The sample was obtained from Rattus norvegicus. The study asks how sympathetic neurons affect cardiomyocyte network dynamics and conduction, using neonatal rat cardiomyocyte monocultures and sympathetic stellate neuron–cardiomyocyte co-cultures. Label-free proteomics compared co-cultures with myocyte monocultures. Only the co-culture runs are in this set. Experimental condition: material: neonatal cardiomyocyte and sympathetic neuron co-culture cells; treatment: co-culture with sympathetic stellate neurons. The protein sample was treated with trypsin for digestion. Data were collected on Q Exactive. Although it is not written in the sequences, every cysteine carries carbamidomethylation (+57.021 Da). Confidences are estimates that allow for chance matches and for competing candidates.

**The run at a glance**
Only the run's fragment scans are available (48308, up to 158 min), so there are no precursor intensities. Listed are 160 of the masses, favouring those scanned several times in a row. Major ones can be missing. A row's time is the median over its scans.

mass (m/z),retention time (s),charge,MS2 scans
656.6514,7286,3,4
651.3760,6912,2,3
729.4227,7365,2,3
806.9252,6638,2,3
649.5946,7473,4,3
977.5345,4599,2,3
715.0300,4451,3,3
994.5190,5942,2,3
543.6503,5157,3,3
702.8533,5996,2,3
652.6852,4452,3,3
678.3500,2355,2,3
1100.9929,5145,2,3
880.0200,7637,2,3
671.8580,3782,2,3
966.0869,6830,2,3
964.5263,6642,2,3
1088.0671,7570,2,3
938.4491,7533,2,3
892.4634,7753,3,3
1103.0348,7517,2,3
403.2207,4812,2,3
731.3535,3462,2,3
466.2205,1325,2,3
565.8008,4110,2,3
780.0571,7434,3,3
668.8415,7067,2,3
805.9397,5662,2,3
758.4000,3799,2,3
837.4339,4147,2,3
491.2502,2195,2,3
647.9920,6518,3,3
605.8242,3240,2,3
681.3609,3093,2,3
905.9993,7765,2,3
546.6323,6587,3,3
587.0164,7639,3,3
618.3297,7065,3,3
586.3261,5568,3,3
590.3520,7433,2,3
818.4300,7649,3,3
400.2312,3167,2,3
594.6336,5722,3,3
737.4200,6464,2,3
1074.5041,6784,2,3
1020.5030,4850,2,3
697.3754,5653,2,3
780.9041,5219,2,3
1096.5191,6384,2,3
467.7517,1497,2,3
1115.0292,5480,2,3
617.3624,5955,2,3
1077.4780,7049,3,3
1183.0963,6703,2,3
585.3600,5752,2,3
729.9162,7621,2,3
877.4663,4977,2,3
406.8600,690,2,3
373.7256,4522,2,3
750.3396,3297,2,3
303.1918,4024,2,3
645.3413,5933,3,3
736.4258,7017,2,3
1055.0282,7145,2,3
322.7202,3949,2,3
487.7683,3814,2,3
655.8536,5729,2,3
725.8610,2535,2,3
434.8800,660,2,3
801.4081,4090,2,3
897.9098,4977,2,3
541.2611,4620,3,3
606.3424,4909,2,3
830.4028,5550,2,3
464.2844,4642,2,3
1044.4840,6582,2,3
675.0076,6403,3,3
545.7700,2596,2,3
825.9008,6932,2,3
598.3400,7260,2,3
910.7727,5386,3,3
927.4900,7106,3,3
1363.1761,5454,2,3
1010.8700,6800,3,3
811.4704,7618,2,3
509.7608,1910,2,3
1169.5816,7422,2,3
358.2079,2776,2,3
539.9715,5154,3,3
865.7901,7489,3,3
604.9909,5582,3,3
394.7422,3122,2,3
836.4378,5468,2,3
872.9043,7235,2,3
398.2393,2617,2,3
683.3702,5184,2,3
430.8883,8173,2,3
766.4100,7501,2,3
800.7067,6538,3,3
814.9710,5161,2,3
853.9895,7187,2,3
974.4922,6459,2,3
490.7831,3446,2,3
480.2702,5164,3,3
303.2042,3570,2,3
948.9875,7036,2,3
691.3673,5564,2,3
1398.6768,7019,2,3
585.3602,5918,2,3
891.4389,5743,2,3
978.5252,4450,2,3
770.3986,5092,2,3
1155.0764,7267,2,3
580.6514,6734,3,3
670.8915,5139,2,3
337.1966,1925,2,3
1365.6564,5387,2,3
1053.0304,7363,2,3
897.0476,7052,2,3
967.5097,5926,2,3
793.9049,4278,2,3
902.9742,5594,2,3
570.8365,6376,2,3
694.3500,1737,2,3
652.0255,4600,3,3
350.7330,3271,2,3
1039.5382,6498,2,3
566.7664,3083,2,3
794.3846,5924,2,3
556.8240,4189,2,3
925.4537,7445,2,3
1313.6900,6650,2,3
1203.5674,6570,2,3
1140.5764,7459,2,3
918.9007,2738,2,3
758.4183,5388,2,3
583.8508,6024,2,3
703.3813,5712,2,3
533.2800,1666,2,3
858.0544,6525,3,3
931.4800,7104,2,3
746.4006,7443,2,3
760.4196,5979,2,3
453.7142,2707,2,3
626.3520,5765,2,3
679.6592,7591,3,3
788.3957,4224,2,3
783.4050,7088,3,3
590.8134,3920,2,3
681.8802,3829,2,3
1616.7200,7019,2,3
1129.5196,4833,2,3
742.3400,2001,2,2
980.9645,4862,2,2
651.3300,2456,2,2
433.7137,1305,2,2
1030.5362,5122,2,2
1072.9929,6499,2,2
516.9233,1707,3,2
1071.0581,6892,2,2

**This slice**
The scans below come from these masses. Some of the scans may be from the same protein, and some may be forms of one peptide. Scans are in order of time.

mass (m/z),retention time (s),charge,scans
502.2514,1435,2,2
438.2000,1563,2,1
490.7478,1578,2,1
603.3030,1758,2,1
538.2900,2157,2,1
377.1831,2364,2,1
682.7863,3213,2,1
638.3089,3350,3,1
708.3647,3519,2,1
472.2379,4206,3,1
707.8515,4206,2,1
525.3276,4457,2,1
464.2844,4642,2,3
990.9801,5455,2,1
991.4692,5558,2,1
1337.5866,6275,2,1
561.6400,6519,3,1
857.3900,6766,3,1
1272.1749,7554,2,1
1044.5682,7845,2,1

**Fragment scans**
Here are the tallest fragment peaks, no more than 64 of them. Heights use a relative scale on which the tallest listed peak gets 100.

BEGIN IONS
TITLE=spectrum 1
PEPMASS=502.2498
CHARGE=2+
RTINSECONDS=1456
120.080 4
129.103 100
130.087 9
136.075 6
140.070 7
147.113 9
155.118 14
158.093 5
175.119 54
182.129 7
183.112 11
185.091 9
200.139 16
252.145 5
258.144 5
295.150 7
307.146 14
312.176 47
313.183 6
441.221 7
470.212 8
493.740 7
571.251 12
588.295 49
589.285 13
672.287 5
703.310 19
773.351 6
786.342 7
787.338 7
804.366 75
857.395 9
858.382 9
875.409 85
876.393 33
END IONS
What each peak is:
875.409	y7
804.366	y6
175.119	y1
588.295	y4
312.176	y2
703.310	y5
200.139	b2
571.251	y4-17
183.112	b2-17
857.395	y7-18
858.382	y7-17
787.338	y6-17
182.129	b2-18
295.150	y2-17
441.221	y3
493.740	p-17^2
786.342	y6-18
158.093	y1-17
120.080	Imm-F
What it could be:
  KATDFEHR, secure
Source protein: ATP-dependent 6-phosphofructokinase, platelet type (Pfkp, P47860)

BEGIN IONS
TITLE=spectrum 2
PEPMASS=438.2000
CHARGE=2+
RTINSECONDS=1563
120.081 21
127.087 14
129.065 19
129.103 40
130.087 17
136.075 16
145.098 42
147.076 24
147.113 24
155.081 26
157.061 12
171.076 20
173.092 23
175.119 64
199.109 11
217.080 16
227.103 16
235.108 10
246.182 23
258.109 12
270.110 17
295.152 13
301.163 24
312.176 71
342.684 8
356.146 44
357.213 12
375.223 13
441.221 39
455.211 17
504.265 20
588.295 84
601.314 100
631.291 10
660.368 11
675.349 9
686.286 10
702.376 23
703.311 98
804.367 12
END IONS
Compared with scan 1, this peptide measures about 128.10 Da lighter. The peaks in common include scan 1's y1, y2, y3, y4, y5 and y6.
What each peak is:
703.311	y5
588.295	y4
312.176	y2
175.119	y1
145.098	a2
441.221	y3
155.081	b2-18
173.092	b2
120.081	Imm-F
270.110	b3-18
217.080	int. TD
295.152	y2-17
804.367	y6
686.286	y5-17
What it could be:
  ATDFEHR, probable
Source protein: ATP-dependent 6-phosphofructokinase, platelet type (Pfkp, P47860)

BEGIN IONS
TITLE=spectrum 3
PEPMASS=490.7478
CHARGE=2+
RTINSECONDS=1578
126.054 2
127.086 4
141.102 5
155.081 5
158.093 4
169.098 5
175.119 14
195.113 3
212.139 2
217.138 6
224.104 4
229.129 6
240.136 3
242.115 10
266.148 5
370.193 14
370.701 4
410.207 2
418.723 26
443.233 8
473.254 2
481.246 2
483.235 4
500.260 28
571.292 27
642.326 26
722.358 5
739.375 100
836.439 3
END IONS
What each peak is:
739.375	y8
500.260	y5
571.292	y6
418.723	y9^2
642.326	y7
175.119	y1
370.193	y8^2
242.115	b3
443.233	y4
266.148	int. PPA
155.081	int. GP
169.098	int. PA
141.102	int. PA-28
722.358	y8-17
483.235	y5-17
127.086	int. GP-28
158.093	y1-17
224.104	b3-18
240.136	int. PAA
195.113	int. PP
836.439	y9
410.207	b5
481.246	b6
What it could be:
  SGPPAAGPGNR, secure
Source protein: T-complex protein 1 subunit delta (Cct4, Q7TPB1)

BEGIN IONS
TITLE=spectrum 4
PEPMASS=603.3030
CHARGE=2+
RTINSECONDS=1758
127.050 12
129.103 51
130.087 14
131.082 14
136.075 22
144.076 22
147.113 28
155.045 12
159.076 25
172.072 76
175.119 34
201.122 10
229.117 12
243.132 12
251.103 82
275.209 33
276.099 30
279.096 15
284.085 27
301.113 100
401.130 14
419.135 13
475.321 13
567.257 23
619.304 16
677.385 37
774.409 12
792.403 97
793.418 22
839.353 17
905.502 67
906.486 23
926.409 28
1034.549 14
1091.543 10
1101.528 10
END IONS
What each peak is:
301.113	b3
792.403	y7
172.072	b2
905.502	y8
129.103	y1-18
677.385	y6
275.209	y2
147.113	y1
284.085	b3-17
144.076	a2
1034.549	y9
130.087	y1-17
475.321	y4
243.132	int. EI
229.117	int. ID
155.045	b2-17
774.409	y7-18
201.122	int. TV
1091.543	y10
What it could be:
  NGEIDSDTVKK, secure
Source protein: ATP-dependent 6-phosphofructokinase, platelet type (Pfkp, P47860)

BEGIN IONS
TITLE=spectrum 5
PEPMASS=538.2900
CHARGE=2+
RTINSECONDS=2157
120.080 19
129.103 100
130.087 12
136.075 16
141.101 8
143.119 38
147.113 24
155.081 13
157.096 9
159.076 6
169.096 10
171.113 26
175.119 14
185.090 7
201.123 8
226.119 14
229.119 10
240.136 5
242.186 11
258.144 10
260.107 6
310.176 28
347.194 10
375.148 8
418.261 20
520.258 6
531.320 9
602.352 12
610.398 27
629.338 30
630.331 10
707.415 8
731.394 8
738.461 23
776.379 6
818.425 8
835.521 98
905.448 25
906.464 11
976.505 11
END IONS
What each peak is:
129.103	y1-18
143.119	a2
171.113	b2
905.448	y9
147.113	y1
130.087	y1-17
602.352	y6
976.505	y10
258.144	b3
347.194	y3
531.320	y5
731.394	y7
818.425	y8
240.136	b3-18
What it could be:
  VASSEAIAAEK, probable
Source protein: Rab11 family-interacting protein 5 (Rab11fip5, A0A0G2K1W1)

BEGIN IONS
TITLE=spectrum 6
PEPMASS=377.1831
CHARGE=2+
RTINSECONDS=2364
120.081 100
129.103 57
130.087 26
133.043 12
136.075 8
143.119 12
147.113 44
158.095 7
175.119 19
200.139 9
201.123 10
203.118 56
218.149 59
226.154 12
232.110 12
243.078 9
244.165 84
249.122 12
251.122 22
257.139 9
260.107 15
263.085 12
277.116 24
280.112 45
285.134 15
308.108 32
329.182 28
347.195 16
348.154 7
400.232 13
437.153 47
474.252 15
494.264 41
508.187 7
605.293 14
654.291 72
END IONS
What each peak is:
120.081	Imm-F
218.149	y2
129.103	y1-18
147.113	y1
494.264	y4
329.182	y3-18
130.087	y1-17
347.195	y3
260.107	b3
605.293	y6-17
232.110	a3
201.123	y2-17
200.139	y2-18
What it could be:
  MAGFEAK, probable
Source protein: a variant or close relative of Proteasome subunit beta type-7 (Psmb7, Q9JHW0)

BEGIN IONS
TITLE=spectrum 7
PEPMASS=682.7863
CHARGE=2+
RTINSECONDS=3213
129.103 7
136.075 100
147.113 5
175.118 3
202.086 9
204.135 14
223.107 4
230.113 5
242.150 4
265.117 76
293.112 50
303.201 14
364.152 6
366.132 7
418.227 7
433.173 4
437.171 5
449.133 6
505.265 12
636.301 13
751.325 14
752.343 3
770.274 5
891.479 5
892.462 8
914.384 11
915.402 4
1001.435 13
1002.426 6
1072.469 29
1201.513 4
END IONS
What each peak is:
136.075	Imm-Y
265.117	a2
293.112	b2
1072.469	y10
303.201	y3
751.325	y7
204.135	y2
1001.435	y9
636.301	y6
505.265	y5
914.384	y8
366.132	int. SYD
129.103	y1-18
418.227	y4
364.152	b3
449.133	int. DMSD
147.113	y1
433.173	b4-18
1201.513	y11
What it could be:
  YEASYDMSDVGK, secure
Source protein: ATP-dependent 6-phosphofructokinase, platelet type (Pfkp, P47860)

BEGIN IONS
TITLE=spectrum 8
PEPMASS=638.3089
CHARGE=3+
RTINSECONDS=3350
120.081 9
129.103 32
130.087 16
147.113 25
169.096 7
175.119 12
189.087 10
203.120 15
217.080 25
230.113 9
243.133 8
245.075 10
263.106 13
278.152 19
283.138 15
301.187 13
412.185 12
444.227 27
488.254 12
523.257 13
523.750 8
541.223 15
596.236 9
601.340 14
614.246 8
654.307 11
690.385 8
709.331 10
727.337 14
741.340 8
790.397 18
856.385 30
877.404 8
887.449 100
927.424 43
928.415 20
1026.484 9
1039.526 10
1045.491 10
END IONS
What each peak is:
887.449	y8
927.424	b10
129.103	y1-18
856.385	b9
444.227	y8^2
147.113	y1
790.397	y7
130.087	y1-17
283.138	int. PGQ
541.223	int. PGQEE
727.337	b8
412.185	int. PGQE
654.307	int. PGQEEL
709.331	b8-18
1039.526	y10-18
189.087	int. TS
596.236	b7-18
1026.484	b11
614.246	b7
243.133	int. LE
What it could be:
  GSHGTSSLEAVPGQEELSK, probable
Source protein: Rab11 family-interacting protein 5 (Rab11fip5, A0A0G2K1W1)

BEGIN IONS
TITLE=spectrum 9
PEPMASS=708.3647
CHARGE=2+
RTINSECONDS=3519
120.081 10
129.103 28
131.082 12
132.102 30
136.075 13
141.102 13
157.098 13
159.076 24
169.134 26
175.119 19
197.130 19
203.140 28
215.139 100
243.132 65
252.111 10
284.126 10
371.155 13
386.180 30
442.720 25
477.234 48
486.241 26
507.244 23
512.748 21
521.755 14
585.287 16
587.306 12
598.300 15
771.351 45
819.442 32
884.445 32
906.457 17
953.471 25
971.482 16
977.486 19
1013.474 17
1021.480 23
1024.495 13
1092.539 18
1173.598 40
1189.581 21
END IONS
What each peak is:
215.139	a2
243.132	b2
1173.598	y11
884.445	b8
132.102	y1
203.140	y2
169.134	int. PV-28
442.720	b8^2
159.076	int. SA
507.244	b9^2
197.130	int. PV
977.486	y9
1013.474	b9
585.287	int. PVHNH
598.300	b11-18^2
587.306	y11^2
131.082	int. SA-28
252.111	int. HN
What it could be:
  LEPVHNHGELSAI, secure
Source protein: ATP-dependent 6-phosphofructokinase, platelet type (Pfkp, P47860)

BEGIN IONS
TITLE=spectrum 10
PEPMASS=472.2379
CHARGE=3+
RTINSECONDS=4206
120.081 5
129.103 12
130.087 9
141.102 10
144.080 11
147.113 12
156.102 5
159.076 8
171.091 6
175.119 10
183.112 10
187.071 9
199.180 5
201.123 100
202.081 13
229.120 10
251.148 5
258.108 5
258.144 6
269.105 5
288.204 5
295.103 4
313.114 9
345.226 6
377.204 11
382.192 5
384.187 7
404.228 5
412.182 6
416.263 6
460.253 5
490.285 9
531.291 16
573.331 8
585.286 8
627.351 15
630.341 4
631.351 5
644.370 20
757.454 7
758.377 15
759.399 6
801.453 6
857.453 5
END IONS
What each peak is:
201.123	a2
758.377	y6
627.351	y5
202.081	int. SN
147.113	y1
129.103	y1-18
377.204	y3
229.120	b2
490.285	y4
130.087	y1-17
585.286	y10-17^2
258.144	y2-18
857.453	y7
269.105	int. MH
382.192	int. MHL
What it could be:
  DLQSNVMHLTEK, secure
Source protein: ATP-dependent 6-phosphofructokinase, platelet type (Pfkp, P47860)

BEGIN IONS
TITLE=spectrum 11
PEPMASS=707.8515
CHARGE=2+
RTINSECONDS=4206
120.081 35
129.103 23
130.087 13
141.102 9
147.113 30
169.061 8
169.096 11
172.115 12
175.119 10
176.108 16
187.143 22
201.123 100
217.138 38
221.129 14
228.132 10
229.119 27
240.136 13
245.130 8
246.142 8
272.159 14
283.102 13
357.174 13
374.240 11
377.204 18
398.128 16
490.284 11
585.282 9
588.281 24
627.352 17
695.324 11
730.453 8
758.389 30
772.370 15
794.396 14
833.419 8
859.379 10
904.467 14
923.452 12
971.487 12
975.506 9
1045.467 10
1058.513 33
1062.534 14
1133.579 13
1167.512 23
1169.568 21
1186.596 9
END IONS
Same neutral mass as scan 10, at another charge and at about the same time. The peaks in common include that scan's b2, y1, y3, y4, y5 and y6.
What each peak is:
201.123	a2
1058.513	y9
758.389	y6
147.113	y1
229.119	b2
129.103	y1-18
1169.568	y10-17
377.204	y3
627.352	y5
130.087	y1-17
357.174	b3
971.487	y8
490.284	y4
585.282	y10-17^2
1186.596	y10
What it could be:
  DLQSNVMHLTEK, secure
Source protein: ATP-dependent 6-phosphofructokinase, platelet type (Pfkp, P47860)

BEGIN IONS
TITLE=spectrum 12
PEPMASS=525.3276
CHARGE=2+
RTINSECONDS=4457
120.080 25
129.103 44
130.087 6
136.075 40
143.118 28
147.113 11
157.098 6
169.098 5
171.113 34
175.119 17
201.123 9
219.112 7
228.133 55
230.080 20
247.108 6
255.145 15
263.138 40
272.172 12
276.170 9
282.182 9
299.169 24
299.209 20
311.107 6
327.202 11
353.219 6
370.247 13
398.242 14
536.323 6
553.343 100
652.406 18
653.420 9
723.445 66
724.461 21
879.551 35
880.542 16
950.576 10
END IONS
What each peak is:
553.343	y5
723.445	y7
228.133	b3
129.103	int. GV-28
879.551	y9
171.113	b2
143.118	a2
299.169	int. AGVA
299.209	a4
652.406	y6
175.119	y1
255.145	y2-17
398.242	b5
370.247	a5
272.172	y2
327.202	b4
950.576	y10
282.182	int. PAL
157.098	int. GV
536.323	y5-17
169.098	int. PA
What it could be:
  VAGVAVPALPR, secure
Source protein: ATP-dependent DNA helicase Q1 (Recql, Q6AYJ1)

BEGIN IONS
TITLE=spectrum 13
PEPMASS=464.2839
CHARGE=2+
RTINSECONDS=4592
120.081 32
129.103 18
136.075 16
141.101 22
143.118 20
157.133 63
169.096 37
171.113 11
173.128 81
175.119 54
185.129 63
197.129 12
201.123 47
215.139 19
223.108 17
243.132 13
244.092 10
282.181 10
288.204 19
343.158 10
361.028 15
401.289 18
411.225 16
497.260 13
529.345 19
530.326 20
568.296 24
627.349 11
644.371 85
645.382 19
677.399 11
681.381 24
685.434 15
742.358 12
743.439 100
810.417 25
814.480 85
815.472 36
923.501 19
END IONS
What each peak is:
743.439	y6
814.480	y7
644.371	y5
157.133	a2
185.129	b2
175.119	y1
143.118	int. AV-28
530.326	y4
288.204	y2
215.139	int. EL-28
401.289	y3
243.132	int. EL
627.349	y5-17
171.113	int. AV
244.092	int. NE
What it could be:
  IAVNELLR, secure
Source protein: UDP-glucose glycoprotein glucosyltransferase 2 (ENSRNOG00000063112, A0A8I6AAP2)

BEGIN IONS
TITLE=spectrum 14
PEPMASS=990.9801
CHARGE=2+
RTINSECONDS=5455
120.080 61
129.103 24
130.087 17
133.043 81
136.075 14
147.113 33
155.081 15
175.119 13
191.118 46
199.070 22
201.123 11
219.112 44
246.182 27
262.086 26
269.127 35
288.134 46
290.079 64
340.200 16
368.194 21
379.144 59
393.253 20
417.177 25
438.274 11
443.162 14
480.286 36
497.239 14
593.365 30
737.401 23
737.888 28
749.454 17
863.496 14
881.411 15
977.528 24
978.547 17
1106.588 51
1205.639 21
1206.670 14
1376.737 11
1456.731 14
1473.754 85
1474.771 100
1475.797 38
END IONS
What each peak is:
1473.754	y14
133.043	Imm-C(cam)
290.079	int. CE
120.080	Imm-F
379.144	b3
1106.588	y10
191.118	a2
219.112	b2
480.286	y4
147.113	y1
593.365	y5
246.182	y2
262.086	int. CE-28
129.103	y1-18
977.528	y9
737.401	y14^2
368.194	int. PGNV
1205.639	y11
393.253	y3
749.454	y7
130.087	y1-17
155.081	int. PG
1456.731	y14-17
497.239	int. PGNVE
863.496	y8
1376.737	y13
201.123	int. LS
What it could be:
  AFCEPGNVENNGVLSFVK, secure
Source protein: Tyrosine--tRNA ligase, cytoplasmic (Yars1, Q4KM49)

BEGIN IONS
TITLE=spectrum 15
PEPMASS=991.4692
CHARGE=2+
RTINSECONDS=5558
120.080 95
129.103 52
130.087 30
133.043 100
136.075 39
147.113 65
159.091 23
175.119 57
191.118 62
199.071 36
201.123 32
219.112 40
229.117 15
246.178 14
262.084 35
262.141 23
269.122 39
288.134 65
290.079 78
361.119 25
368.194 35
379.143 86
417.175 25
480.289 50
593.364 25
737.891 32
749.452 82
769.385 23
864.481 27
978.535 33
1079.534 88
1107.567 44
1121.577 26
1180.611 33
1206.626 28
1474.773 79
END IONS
Relative to scan 14, this peptide measures about 0.98 Da heavier. The peaks in common include that scan's b2, b3, y1, y2, y4, y5 and y7. Shifted by that mass, divided by the ion's charge: that scan's y8 to 864.481, y10 to 1107.567, y11 to 1206.626, y14^2 to 737.891.
What each peak is:
133.043	Imm-C(cam)
120.080	Imm-F
379.143	b3
749.452	y7
1474.773	y14
290.079	int. CE
147.113	y1
191.118	a2
129.103	y1-18
480.289	y4
1107.567	y10
219.112	b2
269.122	int. PGN
368.194	int. PGNV
262.084	int. CE-28
978.535	y9
737.891	y14^2
201.123	int. LS
130.087	y1-17
1206.626	y11
864.481	y8
593.364	y5
229.117	int. VE
246.178	y2
What it could be:
  AFCEPGNVENN[+0.9840]GVLSFVK, secure
Source protein: Tyrosine--tRNA ligase, cytoplasmic (Yars1, Q4KM49)

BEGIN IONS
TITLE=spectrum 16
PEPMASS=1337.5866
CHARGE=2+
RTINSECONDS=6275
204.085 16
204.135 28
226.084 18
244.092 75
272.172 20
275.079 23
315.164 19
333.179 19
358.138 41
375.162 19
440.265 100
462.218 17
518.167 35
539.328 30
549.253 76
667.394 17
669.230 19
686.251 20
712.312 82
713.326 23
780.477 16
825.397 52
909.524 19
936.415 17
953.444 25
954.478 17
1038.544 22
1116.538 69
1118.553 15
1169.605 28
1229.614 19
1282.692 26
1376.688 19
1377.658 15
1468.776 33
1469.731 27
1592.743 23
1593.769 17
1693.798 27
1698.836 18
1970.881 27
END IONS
What each peak is:
712.312	y6
549.253	y5
244.092	b2
1116.538	y9
825.397	y7
358.138	b3
518.167	b4
204.135	y2
1970.881	y16
1693.798	y14
953.444	y8
1592.743	y13
275.079	int. NC
686.251	b6-18
1229.614	y10
1376.688	y11
333.179	y3
315.164	y3-18
226.084	b2-18
936.415	y8-17
462.218	y4
What it could be:
  NENCSVNYTTDFIYQLYSEEGK, secure
Source protein: ATP-dependent 6-phosphofructokinase, platelet type (Pfkp, P47860)

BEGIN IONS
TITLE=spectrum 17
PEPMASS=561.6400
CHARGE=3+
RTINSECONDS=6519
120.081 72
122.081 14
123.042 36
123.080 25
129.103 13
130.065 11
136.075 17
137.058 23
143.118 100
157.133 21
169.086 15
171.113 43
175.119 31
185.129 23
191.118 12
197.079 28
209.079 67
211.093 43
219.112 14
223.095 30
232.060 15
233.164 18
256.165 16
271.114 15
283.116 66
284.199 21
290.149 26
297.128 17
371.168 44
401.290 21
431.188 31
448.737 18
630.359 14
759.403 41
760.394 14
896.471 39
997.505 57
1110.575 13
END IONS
What each peak is:
143.118	a2
120.081	Imm-F
997.505	y8
171.113	b2
759.403	y6
896.471	y7
175.119	y1
290.149	int. AAF
185.129	int. LA
401.290	y3
284.199	b3
157.133	int. LA-28
448.737	y7^2
256.165	int. LAA
630.359	y5
219.112	int. AF
1110.575	y9
191.118	int. AF-28
What it could be:
  GILAAFLTHENDLLR, probable
Source protein: UDP-glucose glycoprotein glucosyltransferase 2 (ENSRNOG00000063112, A0A8I6AAP2)

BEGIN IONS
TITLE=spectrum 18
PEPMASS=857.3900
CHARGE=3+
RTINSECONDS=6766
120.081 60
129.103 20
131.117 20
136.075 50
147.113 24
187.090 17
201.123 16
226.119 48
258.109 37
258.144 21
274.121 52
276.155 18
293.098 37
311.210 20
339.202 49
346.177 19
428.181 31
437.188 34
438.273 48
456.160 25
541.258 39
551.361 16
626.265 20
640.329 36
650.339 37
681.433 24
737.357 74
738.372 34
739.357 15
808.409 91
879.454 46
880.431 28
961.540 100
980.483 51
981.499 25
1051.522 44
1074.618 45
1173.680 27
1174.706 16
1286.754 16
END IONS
What each peak is: no ion series assigned
What it could be: not identified

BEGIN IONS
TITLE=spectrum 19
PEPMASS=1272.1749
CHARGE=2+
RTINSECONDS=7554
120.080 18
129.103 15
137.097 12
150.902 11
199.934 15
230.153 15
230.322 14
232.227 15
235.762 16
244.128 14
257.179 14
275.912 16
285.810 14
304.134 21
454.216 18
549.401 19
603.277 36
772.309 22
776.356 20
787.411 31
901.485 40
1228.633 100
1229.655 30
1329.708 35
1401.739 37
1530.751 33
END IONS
What each peak is:
1228.633	y11
901.485	y8
603.277	b6
1329.708	y12
787.411	b8
304.134	b3
What it could be:
  M[+15.9949]GVEAVLALLEATPETPACVVSLR selected as M+1, probable
Source protein: ATP-dependent 6-phosphofructokinase, platelet type (Pfkp, P47860)

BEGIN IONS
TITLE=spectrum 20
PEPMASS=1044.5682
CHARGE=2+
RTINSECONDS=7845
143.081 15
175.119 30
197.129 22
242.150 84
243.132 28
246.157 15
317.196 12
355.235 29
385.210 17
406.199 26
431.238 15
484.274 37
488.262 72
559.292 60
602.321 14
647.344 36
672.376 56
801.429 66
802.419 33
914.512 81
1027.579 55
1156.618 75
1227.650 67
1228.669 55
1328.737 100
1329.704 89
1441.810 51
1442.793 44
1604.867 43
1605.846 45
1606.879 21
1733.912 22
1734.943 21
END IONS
What each peak is:
1328.737	y13
242.150	b3
914.512	y9
1156.618	y11
488.262	y5
1227.650	y12
801.429	y8
559.292	y6
672.376	y7
1027.579	y10
1441.810	y14
1604.867	y15
484.274	b5
647.344	b6
175.119	y1
355.235	b4
243.132	int. LE
406.199	int. LEY
1733.912	y16
143.081	b2
246.157	y2
431.238	y4
317.196	y3
What it could be:
  AAVLEYLTAEILELAGNAAR, secure
Source protein: Core histone macro-H2A.1 (Macroh2a1, Q02874) (or a close relative)

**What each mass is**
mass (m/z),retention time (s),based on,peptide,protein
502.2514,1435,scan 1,KATDFEHR,Pfkp
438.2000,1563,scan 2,ATDFEHR,Pfkp
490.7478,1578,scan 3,SGPPAAGPGNR,Cct4
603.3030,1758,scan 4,NGEIDSDTVKK,Pfkp
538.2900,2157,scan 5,VASSEAIAAEK,Rab11fip5
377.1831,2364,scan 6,MAGFEAK,a variant or close relative of Psmb7
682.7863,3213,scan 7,YEASYDMSDVGK,Pfkp
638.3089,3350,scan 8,GSHGTSSLEAVPGQEELSK,Rab11fip5
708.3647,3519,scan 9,LEPVHNHGELSAI,Pfkp
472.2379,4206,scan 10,DLQSNVMHLTEK,Pfkp
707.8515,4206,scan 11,DLQSNVMHLTEK,Pfkp
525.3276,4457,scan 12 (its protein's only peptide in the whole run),VAGVAVPALPR,Recql (rests on one peptide)
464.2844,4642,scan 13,IAVNELLR,UDP-glucose glycoprotein glucosyltransferase 2 (A0A8I6AAP2)
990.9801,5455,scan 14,AFCEPGNVENNGVLSFVK,Yars1
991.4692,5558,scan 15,AFCEPGNVENN[+0.9840]GVLSFVK,Yars1
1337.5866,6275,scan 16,NENCSVNYTTDFIYQLYSEEGK,Pfkp
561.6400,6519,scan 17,GILAAFLTHENDLLR,UDP-glucose glycoprotein glucosyltransferase 2 (A0A8I6AAP2)
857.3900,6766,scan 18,unknown,-
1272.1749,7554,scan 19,M[+15.9949]GVEAVLALLEATPETPACVVSLR selected as M+1,Pfkp
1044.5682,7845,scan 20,AAVLEYLTAEILELAGNAAR,Macroh2a1 (or a close relative)

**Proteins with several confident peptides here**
- Scans 1, 2, 4, 7, 9, 10, 11, 16 and 19: 8 peptides of ATP-dependent 6-phosphofructokinase, platelet type (Pfkp, P47860). These scans cover residues 151-161, 325-348, 614-625, 638-659, 737-744 and 764-788 of its 788 residues.
- Scans 5 and 8: 2 peptides of Rab11 family-interacting protein 5 (Rab11fip5, A0A0G2K1W1). These scans cover residues 389-407 and 440-450 of its 1317 residues.
- Scans 13 and 17: 2 peptides of UDP-glucose glycoprotein glucosyltransferase 2 (ENSRNOG00000063112, A0A8I6AAP2). These scans cover residues 357-364 and 799-813 of its 1519 residues.